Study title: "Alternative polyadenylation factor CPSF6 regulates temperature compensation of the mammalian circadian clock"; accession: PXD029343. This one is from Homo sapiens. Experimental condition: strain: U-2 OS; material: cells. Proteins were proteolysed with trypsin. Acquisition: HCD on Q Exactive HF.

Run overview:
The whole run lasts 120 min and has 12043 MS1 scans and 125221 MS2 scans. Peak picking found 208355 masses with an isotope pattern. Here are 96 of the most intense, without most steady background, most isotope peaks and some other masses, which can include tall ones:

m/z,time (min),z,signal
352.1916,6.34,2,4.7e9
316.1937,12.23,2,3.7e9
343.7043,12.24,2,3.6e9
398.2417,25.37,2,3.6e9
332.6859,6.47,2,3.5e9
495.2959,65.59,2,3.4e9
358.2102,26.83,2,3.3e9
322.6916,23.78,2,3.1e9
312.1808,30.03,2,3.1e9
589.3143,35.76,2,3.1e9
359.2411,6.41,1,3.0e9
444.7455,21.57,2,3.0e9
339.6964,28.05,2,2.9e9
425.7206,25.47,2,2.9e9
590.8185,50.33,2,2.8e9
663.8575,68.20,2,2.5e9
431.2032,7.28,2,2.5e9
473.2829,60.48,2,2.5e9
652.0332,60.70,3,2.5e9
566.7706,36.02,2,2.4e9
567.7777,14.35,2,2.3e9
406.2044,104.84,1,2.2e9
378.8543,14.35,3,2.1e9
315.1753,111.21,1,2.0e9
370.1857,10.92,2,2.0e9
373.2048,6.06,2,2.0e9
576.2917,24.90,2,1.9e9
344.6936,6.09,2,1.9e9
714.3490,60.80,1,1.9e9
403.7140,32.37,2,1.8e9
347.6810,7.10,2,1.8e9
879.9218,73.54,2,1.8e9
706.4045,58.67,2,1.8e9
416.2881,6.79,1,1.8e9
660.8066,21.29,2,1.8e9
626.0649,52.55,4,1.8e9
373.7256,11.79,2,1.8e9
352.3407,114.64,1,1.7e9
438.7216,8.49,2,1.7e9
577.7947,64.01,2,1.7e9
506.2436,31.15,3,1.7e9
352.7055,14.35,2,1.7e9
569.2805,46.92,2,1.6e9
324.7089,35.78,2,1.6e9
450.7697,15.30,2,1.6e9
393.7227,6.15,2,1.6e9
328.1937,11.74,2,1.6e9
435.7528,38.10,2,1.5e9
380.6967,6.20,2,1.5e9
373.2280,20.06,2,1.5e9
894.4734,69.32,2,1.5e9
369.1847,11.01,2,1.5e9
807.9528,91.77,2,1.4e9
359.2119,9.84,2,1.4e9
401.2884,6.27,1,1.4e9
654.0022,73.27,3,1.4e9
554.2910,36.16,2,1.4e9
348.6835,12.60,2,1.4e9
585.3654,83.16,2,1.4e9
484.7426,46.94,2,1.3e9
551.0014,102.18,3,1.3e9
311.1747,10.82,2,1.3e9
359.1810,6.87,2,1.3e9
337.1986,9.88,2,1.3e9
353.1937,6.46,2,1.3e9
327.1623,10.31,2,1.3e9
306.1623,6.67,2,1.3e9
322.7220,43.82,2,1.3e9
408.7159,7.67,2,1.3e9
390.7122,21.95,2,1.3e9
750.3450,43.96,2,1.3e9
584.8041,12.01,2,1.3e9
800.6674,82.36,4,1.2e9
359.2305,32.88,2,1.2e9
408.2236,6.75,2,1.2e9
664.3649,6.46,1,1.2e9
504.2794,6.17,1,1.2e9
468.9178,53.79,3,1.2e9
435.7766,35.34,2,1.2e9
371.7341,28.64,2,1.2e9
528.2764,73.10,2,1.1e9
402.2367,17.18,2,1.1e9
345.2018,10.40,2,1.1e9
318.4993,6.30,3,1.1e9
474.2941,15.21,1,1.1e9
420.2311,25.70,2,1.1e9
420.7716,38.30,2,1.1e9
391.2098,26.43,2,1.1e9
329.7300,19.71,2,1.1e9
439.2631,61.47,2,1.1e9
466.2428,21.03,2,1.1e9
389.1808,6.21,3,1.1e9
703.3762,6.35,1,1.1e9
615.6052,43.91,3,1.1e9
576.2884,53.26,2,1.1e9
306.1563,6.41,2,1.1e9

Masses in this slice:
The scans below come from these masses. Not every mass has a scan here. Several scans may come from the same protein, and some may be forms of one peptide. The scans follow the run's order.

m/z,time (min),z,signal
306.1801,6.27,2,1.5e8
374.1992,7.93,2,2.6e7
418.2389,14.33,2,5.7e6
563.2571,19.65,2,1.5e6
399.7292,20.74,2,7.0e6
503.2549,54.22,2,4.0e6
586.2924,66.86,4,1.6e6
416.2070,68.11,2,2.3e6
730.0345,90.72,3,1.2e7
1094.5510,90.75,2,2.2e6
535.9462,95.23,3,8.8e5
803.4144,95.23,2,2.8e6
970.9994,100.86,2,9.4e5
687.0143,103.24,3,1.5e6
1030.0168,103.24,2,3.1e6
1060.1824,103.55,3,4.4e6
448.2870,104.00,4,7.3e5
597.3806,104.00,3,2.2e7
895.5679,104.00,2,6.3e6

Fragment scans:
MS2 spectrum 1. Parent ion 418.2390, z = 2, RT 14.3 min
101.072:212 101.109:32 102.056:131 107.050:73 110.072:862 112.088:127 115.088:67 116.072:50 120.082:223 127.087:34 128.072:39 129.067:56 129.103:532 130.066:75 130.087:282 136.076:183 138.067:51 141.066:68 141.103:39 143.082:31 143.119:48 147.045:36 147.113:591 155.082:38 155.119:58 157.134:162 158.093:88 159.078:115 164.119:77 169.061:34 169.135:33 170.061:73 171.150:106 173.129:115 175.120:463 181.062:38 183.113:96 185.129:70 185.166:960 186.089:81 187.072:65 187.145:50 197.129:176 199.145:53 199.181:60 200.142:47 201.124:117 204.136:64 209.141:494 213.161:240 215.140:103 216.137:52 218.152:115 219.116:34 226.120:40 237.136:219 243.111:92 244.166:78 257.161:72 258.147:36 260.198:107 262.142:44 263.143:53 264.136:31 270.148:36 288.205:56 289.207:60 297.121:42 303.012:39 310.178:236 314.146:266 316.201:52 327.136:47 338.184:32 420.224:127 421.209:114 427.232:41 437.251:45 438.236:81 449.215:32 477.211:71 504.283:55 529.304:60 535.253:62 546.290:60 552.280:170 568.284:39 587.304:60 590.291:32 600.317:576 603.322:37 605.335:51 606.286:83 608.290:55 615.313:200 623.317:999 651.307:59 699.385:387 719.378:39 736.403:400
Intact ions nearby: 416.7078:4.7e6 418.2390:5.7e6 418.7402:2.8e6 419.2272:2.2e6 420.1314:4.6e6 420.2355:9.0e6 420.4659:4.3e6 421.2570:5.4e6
Suggested sequence: VLANQYK (0.99)
Source protein: Adenylosuccinate synthetase isozyme 2 (ADSS2, P30520)
Peak identities: 101.072 Imm-Q, 101.109 Imm-K, 129.103 y1-H2O, 130.087 y1-NH3, 136.076 Imm-Y, 147.113 y1, 185.166 a2, 213.161 b2, 310.178 y2, 314.146 int. ANQ, 420.224 y3-H2O, 421.209 y3-NH3, 427.232 int. LANQ, 438.236 y3, 477.211 int. ANQY, 535.253 y4-NH3, 552.280 y4, 606.286 y5-NH3, 623.317 y5, 719.378 y6-NH3, 736.403 y6

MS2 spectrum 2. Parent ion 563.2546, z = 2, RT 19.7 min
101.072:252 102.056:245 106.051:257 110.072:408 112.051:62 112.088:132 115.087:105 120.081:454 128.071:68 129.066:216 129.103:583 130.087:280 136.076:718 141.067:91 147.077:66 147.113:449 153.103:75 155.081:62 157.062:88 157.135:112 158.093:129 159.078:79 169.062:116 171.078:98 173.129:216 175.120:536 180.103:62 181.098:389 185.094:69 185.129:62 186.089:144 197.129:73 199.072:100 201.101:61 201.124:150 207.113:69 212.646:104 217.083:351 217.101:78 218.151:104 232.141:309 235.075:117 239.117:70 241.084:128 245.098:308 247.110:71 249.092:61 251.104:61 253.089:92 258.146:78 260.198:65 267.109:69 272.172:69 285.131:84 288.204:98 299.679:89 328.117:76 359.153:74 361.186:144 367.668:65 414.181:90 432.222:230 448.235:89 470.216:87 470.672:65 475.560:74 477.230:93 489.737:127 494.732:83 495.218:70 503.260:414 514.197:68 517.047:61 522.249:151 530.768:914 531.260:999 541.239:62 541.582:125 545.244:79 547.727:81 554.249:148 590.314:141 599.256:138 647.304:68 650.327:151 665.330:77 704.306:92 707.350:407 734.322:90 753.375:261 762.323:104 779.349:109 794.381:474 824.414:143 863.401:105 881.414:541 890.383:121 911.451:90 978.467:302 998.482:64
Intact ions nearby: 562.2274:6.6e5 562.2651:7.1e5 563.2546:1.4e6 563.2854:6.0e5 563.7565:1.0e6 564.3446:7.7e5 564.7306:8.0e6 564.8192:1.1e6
Suggested sequence: M[+15.9949]PSSGFAAEGR (0.99)
Source protein: BRISC complex subunit Abraxas 2 (ABRAXAS2, Q15018)
Peak identities: 102.056 Imm-E, 112.088 Imm-R-NH3, 120.081 Imm-F, 158.093 y1-NH3, 175.120 y1, 181.098 b2-CH4SO, 217.101 a2, 232.141 y2, 245.098 b2, 361.186 y3, 432.222 y4, 489.737 y10^2, 503.260 y5, 531.260 p-CH4SO^2, 554.249 p-H2O^2, 650.327 y6, 707.350 y7, 794.381 y8, 863.401 y9-H2O, 881.414 y9, 978.467 y10

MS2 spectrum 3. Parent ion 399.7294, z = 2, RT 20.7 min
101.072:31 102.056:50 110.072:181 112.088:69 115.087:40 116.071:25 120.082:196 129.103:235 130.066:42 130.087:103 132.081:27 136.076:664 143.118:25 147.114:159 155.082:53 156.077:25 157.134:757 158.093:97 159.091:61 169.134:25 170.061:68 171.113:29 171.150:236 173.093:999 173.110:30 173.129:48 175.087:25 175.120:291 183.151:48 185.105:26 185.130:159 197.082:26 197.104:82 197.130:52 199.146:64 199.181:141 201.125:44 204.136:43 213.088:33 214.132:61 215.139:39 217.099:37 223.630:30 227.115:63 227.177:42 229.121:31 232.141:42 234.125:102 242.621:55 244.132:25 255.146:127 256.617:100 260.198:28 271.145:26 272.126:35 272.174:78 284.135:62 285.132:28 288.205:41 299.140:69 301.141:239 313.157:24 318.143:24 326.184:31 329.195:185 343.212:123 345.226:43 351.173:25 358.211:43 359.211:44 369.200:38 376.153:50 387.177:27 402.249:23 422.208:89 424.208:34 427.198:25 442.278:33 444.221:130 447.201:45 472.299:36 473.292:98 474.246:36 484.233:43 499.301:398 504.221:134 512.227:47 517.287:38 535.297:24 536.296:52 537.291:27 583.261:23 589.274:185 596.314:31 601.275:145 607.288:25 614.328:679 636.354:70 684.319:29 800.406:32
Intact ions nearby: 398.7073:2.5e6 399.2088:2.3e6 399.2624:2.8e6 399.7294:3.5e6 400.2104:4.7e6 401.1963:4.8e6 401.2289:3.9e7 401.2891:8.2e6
Suggested sequence: AIDGVAPR (0.99)
Source protein: 5'-3' exoribonuclease 2 (XRN2, Q9H0D6)
Peak identities: 112.088 Imm-R-NH3, 157.134 a2, 158.093 y1-NH3, 175.120 y1, 185.130 b2, 255.146 y2-NH3, 272.126 int. DGV, 272.174 y2, 326.184 y3-NH3, 343.212 y3, 442.278 y4, 499.301 y5, 596.314 y6-H2O, 614.328 y6

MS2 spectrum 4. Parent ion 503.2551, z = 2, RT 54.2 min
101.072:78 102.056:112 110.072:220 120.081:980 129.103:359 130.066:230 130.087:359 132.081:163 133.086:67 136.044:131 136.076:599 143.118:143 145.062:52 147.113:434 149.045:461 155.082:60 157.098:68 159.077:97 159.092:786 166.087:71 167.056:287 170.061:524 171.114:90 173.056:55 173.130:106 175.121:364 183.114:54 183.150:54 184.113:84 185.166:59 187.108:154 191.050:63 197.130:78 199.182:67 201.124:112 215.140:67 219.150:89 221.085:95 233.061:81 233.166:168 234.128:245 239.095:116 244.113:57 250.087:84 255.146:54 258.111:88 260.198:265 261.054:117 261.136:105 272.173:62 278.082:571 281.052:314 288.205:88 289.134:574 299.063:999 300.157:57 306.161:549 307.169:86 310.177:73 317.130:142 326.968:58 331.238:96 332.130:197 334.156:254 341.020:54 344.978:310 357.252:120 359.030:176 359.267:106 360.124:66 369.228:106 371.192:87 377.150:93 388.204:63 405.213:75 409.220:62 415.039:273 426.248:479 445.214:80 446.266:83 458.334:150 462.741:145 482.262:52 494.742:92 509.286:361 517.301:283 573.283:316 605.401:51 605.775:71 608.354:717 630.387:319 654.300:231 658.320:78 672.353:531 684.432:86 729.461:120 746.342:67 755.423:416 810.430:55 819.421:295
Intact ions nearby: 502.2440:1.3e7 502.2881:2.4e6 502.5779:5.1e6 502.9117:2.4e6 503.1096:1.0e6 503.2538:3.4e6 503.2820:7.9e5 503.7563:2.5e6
Suggested sequence: WFVM[+15.9949]GPPR (0.99)
Source protein: Bifunctional arginine demethylase and lysyl-hydroxylase JMJD6 (JMJD6, Q6NYC1)
Peak identities: 120.081 Imm-F, 159.092 Imm-W, 175.121 y1, 255.146 y2-NH3, 272.173 y2, 306.161 a2, 334.156 b2, 369.228 y3, 409.220 y4-NH3, 426.248 y4, 494.742 p-NH3^2, 509.286 y5-CH4SO, 573.283 y5, 608.354 y6-CH4SO, 672.353 y6, 755.423 y7-CH4SO, 819.421 y7

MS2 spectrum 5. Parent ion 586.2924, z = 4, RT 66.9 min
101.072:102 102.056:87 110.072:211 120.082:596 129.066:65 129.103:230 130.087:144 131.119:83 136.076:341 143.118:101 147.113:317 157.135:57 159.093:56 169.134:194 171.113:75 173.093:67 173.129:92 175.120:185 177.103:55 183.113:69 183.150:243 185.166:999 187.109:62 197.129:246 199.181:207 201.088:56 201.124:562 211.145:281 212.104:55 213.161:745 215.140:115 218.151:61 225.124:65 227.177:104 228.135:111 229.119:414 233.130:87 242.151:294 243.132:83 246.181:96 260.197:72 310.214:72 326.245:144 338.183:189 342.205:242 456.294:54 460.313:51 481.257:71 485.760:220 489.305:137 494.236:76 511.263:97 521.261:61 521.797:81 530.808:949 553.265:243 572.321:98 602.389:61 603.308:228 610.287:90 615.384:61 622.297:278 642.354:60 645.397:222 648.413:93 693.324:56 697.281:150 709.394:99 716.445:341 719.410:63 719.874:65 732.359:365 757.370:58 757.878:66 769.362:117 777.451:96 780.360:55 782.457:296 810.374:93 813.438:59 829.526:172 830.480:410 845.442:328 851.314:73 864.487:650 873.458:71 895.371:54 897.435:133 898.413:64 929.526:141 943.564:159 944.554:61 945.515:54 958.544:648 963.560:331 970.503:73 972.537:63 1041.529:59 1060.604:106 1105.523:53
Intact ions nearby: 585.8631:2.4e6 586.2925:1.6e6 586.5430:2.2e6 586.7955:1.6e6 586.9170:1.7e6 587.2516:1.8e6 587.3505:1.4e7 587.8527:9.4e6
Suggested sequence: HQDLQFAGLLNPLDSPHHM[+15.9949]R (0.90)
Source protein: 28S rRNA (uridine-N(3))-methyltransferase (SPOUT1, Q5T280)
Peak identities: 101.072 Imm-Q, 110.072 Imm-H, 120.082 Imm-F, 175.120 y1, 494.236 b4, 553.265 y9^2, 610.287 y10^2, 622.297 b5, 693.324 y5, 769.362 b6, 780.360 y6, 1041.529 y9-CH4SO, 1105.523 y9

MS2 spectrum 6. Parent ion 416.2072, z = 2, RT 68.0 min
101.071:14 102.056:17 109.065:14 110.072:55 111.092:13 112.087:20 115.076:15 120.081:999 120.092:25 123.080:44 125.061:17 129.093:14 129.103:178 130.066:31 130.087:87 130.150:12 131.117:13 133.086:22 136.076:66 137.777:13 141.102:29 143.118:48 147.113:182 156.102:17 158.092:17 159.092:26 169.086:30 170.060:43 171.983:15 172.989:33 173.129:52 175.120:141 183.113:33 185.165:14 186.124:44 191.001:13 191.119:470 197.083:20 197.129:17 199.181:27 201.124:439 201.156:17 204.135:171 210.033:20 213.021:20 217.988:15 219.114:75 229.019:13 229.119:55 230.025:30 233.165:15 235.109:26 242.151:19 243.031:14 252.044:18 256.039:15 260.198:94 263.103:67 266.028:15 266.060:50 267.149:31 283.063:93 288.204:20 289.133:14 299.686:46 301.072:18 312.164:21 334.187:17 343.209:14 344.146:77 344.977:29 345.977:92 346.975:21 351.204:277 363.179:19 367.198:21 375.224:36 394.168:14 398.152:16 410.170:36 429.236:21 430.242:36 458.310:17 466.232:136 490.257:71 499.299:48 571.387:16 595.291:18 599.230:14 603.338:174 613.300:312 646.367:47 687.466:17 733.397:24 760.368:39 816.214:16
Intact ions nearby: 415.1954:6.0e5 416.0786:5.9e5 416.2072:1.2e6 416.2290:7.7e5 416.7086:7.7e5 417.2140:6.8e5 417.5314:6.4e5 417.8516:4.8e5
Suggested sequence: AFFDFGK (0.99)
Source protein: Mitochondrial ribonuclease P catalytic subunit (PRORP, O15091)
Peak identities: 120.081 Imm-F, 129.103 y1-H2O, 130.087 y1-NH3, 147.113 y1, 186.124 y2-H2O, 191.119 a2, 204.135 y2, 219.114 b2, 235.109 int. FD-CO, 263.103 int. FD, 351.204 y3, 410.170 int. FFD, 466.232 y4, 595.291 y5-H2O, 613.300 y5, 760.368 y6

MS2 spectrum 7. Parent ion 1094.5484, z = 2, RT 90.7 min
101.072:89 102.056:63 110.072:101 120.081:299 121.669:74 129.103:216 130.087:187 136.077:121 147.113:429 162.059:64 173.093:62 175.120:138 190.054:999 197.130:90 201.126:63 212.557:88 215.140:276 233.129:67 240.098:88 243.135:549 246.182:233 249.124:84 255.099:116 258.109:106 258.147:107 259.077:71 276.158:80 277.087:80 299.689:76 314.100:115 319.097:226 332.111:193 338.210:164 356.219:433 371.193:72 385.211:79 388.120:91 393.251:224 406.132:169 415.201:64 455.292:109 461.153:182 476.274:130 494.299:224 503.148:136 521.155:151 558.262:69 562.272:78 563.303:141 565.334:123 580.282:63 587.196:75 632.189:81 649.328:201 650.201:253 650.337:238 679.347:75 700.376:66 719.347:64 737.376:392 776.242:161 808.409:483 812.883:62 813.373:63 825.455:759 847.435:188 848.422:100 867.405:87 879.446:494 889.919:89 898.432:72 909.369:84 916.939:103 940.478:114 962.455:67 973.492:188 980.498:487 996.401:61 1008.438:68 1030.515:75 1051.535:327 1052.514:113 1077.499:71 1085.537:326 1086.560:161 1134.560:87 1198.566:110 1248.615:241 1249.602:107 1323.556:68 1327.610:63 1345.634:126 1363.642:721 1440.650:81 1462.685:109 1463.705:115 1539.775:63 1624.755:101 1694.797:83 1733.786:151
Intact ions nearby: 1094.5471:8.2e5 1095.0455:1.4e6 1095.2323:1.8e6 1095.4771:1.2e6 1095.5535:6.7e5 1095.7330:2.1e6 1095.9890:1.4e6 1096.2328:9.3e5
Suggested sequence: EILVGDVGQTVDDPYATFVK and a sodium ion in place of a proton (+21.982 Da), position not fixed by the fragments (0.90)
Source protein: Cofilin-1 (CFL1, P23528)
Peak identities: 101.072 Imm-Q, 102.056 a1, 120.081 Imm-F, 129.103 y1-H2O, 130.087 y1-NH3, 136.077 Imm-Y, 147.113 y1, 173.093 int. AT, 201.126 int. TV, 215.140 a2, 243.135 b2, 246.182 y2, 249.124 int. TF, 338.210 b3-H2O, 356.219 b3, 371.193 int. VGDV, 385.211 int. LVGD, 393.251 y3, 455.292 b4, 494.299 y4, 565.334 y5, 580.282 int. PYATF, 679.347 int. PYATFV, 825.455 y7, 867.405 y16^2, 916.939 y17^2, 940.478 y8, 973.492 y18^2, 1077.499 y9, 1085.537 p-H2O^2, 1248.615 b12, 1345.634 b13-H2O, 1363.642 b13, 1462.685 y13, 1694.797 b16, 1733.786 y16

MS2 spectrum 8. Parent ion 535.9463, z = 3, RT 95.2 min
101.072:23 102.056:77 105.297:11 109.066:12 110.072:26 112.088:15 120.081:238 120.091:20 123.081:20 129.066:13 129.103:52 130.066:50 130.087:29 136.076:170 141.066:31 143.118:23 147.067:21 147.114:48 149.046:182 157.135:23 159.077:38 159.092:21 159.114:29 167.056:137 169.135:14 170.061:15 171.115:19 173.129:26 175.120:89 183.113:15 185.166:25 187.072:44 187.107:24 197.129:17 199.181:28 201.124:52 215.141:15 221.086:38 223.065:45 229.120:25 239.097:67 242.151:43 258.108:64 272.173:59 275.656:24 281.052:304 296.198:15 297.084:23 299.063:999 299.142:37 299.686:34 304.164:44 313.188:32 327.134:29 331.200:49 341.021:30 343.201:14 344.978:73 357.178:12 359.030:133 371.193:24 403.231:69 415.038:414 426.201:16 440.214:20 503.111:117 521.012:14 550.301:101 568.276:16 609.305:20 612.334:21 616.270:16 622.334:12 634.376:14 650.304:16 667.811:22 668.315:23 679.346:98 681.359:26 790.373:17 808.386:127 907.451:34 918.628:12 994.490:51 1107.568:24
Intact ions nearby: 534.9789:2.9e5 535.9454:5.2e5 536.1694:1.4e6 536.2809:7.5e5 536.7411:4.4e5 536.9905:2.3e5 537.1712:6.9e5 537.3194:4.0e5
Suggested sequence: ADALQLSVEEFVER (0.99)
Source protein: Bifunctional arginine demethylase and lysyl-hydroxylase JMJD6 (JMJD6, Q6NYC1)
Peak identities: 101.072 Imm-Q, 102.056 Imm-E, 112.088 Imm-R-NH3, 120.081 Imm-F, 159.077 a2, 175.120 y1, 187.072 b2, 258.108 b3, 275.656 y4^2, 304.164 y2, 313.188 int. ALQ, 343.201 a4, 371.193 b4, 403.231 y3, 550.301 y4, 609.305 y10-H2O^2, 612.334 b6, 679.346 y5, 681.359 b7-H2O, 790.373 y6-H2O, 808.386 y6, 907.451 y7, 994.490 y8, 1107.568 y9

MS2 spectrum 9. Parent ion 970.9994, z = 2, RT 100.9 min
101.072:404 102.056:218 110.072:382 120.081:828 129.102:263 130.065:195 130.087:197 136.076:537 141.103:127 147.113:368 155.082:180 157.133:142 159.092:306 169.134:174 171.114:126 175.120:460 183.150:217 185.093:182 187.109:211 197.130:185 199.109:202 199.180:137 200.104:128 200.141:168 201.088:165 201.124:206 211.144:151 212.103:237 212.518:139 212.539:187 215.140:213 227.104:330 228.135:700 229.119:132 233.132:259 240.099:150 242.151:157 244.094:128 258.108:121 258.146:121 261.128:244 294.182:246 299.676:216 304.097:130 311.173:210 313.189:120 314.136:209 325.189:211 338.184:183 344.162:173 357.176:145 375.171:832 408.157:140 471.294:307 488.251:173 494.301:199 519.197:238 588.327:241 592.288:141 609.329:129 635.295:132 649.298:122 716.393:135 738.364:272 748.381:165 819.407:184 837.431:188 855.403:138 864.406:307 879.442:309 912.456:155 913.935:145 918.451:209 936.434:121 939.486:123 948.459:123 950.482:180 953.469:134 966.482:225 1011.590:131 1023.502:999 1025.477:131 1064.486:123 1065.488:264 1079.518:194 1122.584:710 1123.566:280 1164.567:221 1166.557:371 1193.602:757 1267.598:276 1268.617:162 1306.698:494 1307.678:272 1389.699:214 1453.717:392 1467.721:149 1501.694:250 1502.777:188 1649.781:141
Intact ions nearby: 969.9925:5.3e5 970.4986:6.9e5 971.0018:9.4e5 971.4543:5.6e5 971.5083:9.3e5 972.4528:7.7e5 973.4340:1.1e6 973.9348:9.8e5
Suggested sequence: VQM[+15.9949]IM[+15.9949]LAVGEVEDSIFK (0.99)
Source protein: 5'-3' exoribonuclease 2 (XRN2, Q9H0D6)
Peak identities: 101.072 Imm-Q, 102.056 Imm-E, 120.081 Imm-F, 129.102 y1-H2O, 130.087 y1-NH3, 147.113 y1, 200.141 a2, 228.135 b2, 294.182 y2, 311.173 b3-CH4SO, 357.176 int. AVGE, 375.171 b3, 488.251 b4, 494.301 y4, 592.288 y5-NH3, 609.329 y5, 635.295 b5, 738.364 y6, 748.381 b6, 819.407 b7, 837.431 y7, 912.456 y16-H2O^2, 948.459 y8-H2O, 966.482 y8, 1023.502 y9, 1122.584 y10, 1193.602 y11, 1306.698 y12, 1453.717 y13

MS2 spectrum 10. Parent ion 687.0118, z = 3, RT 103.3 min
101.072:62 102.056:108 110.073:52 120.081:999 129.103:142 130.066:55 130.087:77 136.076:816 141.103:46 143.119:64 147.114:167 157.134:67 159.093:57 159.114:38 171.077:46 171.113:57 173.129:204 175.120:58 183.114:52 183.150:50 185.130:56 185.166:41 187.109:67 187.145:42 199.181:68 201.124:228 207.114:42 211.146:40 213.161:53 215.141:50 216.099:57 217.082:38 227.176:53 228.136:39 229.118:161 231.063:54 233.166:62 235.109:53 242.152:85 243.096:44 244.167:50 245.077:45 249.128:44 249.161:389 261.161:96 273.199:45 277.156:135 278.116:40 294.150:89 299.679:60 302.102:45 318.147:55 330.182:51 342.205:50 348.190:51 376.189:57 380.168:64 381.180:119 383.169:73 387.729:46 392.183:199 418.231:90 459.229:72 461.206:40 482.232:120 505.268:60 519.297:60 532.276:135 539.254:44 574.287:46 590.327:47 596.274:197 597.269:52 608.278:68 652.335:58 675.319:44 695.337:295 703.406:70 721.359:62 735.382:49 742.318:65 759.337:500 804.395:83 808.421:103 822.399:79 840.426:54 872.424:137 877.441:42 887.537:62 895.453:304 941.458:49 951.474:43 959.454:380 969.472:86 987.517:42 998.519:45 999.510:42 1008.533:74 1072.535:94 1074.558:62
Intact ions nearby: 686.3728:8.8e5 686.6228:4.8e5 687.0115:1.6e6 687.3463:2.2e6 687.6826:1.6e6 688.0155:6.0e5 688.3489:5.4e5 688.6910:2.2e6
Suggested sequence: YLDLFTSFISLYNTSM[+15.9949]K (0.99)
Source protein: ER lumen protein-retaining receptor 2 (KDELR2, P33947)
Peak identities: 120.081 Imm-F, 129.103 y1-H2O, 130.087 y1-NH3, 136.076 Imm-Y, 147.114 y1, 173.129 int. IS-CO, 183.114 int. IS-H2O, 201.124 int. IS, 207.114 int. SF-CO, 216.099 int. NT, 229.118 int. LD, 233.166 int. LF-CO, 235.109 int. SF, 249.161 a2, 261.161 int. LF, 277.156 b2, 278.116 int. YN, 294.150 y2, 330.182 int. SFI-H2O, 342.205 int. LDL, 348.190 int. SFI, 376.189 int. DLF, 380.168 y6^2, 381.180 y3, 392.183 b3, 418.231 y4-CH4SO, 482.232 y4, 505.268 b4, 532.276 y5-CH4SO, 596.274 y5, 652.335 b5, 695.337 y12-H2O^2, 735.382 b6-H2O, 742.318 y6-NH3, 759.337 y6, 808.421 y7-CH4SO, 822.399 b7-H2O, 840.426 b7, 872.424 y7, 895.453 y8-CH4SO, 959.454 y8, 969.472 b8-H2O, 1072.535 y9

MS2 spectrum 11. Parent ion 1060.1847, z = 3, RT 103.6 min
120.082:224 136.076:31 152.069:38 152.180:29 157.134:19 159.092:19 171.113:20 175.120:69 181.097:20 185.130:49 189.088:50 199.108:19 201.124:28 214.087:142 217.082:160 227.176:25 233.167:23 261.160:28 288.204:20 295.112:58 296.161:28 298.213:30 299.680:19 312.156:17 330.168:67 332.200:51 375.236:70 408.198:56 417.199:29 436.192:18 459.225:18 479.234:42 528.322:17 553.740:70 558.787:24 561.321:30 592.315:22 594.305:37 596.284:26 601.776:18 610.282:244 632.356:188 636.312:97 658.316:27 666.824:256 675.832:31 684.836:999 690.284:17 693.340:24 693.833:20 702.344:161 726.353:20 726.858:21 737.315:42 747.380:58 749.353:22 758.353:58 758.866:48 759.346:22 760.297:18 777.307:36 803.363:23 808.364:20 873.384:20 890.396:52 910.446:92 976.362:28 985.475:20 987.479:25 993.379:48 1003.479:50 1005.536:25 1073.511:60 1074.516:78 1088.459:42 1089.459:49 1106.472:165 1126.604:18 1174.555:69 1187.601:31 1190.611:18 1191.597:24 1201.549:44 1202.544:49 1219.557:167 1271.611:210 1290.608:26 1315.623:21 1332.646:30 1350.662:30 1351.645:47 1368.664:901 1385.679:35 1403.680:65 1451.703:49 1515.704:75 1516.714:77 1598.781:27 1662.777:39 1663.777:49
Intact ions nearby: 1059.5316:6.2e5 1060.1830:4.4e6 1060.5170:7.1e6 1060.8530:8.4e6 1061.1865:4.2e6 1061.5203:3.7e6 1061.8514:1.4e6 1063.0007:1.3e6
Suggested sequence: SELSGNM[+15.9949]EELILALFM[+15.9949]PPTYYDAWSLR (0.99)
Source protein: Annexin A7 (ANXA7, P20073)
Peak identities: 120.082 Imm-F, 136.076 Imm-Y, 157.134 int. LA-CO, 159.092 Imm-W, 171.113 int. PT-CO, 175.120 y1, 181.097 int. PT-H2O, 185.130 int. LA, 189.088 a2, 199.108 int. PT, 201.124 int. LS, 217.082 b2, 227.176 int. LI, 233.167 int. LF-CO, 261.160 int. LF, 288.204 y2, 295.112 int. FM[+15.9949], 296.161 int. PPT, 298.213 int. ILA, 312.156 b3-H2O, 330.168 b3, 332.200 int. ALF, 375.236 y3, 408.198 int. LFM[+15.9949], 417.199 b4, 459.225 int. PPTY, 479.234 int. ALFM[+15.9949], 561.321 y4, 632.356 y5, 636.312 y10^2, 675.832 y11-H2O^2, 684.836 y11^2, 726.353 y12-CH4SO^2, 726.858 y12-CH4SO^2 iso1, 737.315 int. PPTYYD, 747.380 y6, 749.353 y12-H2O^2, 758.353 y12^2, 910.446 y7, 976.362 b9-NH3, 993.379 b9, 1073.511 y8, 1074.516 y8 iso1, 1088.459 b10-H2O, 1089.459 b10-H2O iso1, 1106.472 b10, 1174.555 y9, 1201.549 b11-H2O, 1202.544 b11-H2O iso1, 1219.557 b11, 1271.611 y10, 1315.623 b12-NH3, 1332.646 b12, 1350.662 y11-H2O, 1351.645 y11-NH3, 1368.664 y11, 1385.679 b13-H2O, 1403.680 b13, 1451.703 y12-CH4SO, 1515.704 y12, 1516.714 y12 iso1, 1598.781 y13-CH4SO, 1662.777 y13, 1663.777 y13 iso1

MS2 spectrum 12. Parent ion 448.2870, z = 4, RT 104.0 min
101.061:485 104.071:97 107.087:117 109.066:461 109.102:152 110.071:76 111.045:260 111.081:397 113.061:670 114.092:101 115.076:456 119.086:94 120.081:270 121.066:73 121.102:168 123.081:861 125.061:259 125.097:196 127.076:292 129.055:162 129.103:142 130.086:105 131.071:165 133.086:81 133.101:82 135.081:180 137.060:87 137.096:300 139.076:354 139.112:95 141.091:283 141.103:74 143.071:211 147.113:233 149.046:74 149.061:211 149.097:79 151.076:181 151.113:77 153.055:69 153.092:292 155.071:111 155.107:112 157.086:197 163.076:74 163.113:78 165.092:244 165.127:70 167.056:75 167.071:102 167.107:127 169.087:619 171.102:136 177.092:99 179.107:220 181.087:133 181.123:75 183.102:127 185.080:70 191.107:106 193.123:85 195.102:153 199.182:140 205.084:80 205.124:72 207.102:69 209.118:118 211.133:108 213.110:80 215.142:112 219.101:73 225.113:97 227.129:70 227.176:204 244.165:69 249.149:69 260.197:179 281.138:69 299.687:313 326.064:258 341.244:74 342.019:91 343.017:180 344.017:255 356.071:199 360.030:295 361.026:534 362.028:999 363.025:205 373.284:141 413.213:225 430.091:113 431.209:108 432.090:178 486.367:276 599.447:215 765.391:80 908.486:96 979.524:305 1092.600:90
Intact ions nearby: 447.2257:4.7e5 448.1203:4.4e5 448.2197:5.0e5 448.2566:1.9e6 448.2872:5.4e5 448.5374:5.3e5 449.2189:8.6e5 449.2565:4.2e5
Suggested sequence: LTGDLSHLAAIVILLLK (0.90)
Source protein: ER lumen protein-retaining receptor 2 (KDELR2, P33947)
Peak identities: 110.071 Imm-H, 129.103 y1-H2O, 130.086 y1-NH3, 147.113 y1, 215.142 b2, 244.165 a3, 260.197 y2, 373.284 y3, 486.367 y4, 599.447 y5, 908.486 b9, 979.524 b10, 1092.600 b11

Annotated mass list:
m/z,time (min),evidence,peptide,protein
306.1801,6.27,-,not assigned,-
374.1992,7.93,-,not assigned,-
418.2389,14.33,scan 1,VLANQYK,ADSS2
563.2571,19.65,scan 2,M[+15.9949]PSSGFAAEGR,ABRAXAS2
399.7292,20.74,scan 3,AIDGVAPR,XRN2
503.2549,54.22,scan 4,WFVM[+15.9949]GPPR,JMJD6
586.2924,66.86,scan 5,HQDLQFAGLLNPLDSPHHM[+15.9949]R,SPOUT1
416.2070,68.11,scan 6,AFFDFGK,PRORP
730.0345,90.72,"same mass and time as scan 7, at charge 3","EILVGDVGQTVDDPYATFVK and a sodium ion in place of a proton (+21.982 Da), position not fixed by the fragments",CFL1
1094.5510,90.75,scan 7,EILVGDVGQTVDDPYATFVK + a sodium ion in place of a proton (+21.982 Da) (site open),CFL1
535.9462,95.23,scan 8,ADALQLSVEEFVER,JMJD6
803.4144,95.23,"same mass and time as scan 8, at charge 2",ADALQLSVEEFVER,JMJD6
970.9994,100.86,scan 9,VQM[+15.9949]IM[+15.9949]LAVGEVEDSIFK,XRN2
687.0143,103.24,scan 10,YLDLFTSFISLYNTSM[+15.9949]K,KDELR2
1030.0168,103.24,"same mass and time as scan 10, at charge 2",YLDLFTSFISLYNTSM[+15.9949]K,KDELR2
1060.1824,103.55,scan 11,SELSGNM[+15.9949]EELILALFM[+15.9949]PPTYYDAWSLR,ANXA7
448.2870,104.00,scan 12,LTGDLSHLAAIVILLLK,KDELR2
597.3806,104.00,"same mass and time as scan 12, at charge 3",LTGDLSHLAAIVILLLK,KDELR2
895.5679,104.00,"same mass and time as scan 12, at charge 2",LTGDLSHLAAIVILLLK,KDELR2

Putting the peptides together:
- Scans 3 and 9: 2 peptides of 5'-3' exoribonuclease 2 (XRN2, Q9H0D6). These scans cover residues 101-108 and 389-405 of its 950 residues.
- Scans 4 and 8: 2 peptides of Bifunctional arginine demethylase and lysyl-hydroxylase JMJD6 (JMJD6, Q6NYC1). These scans cover residues 49-62 and 174-181 of its 403 residues.
- Scans 10 and 12: 2 peptides of ER lumen protein-retaining receptor 2 (KDELR2, P33947). These scans cover residues 6-22 and 48-64 of its 212 residues.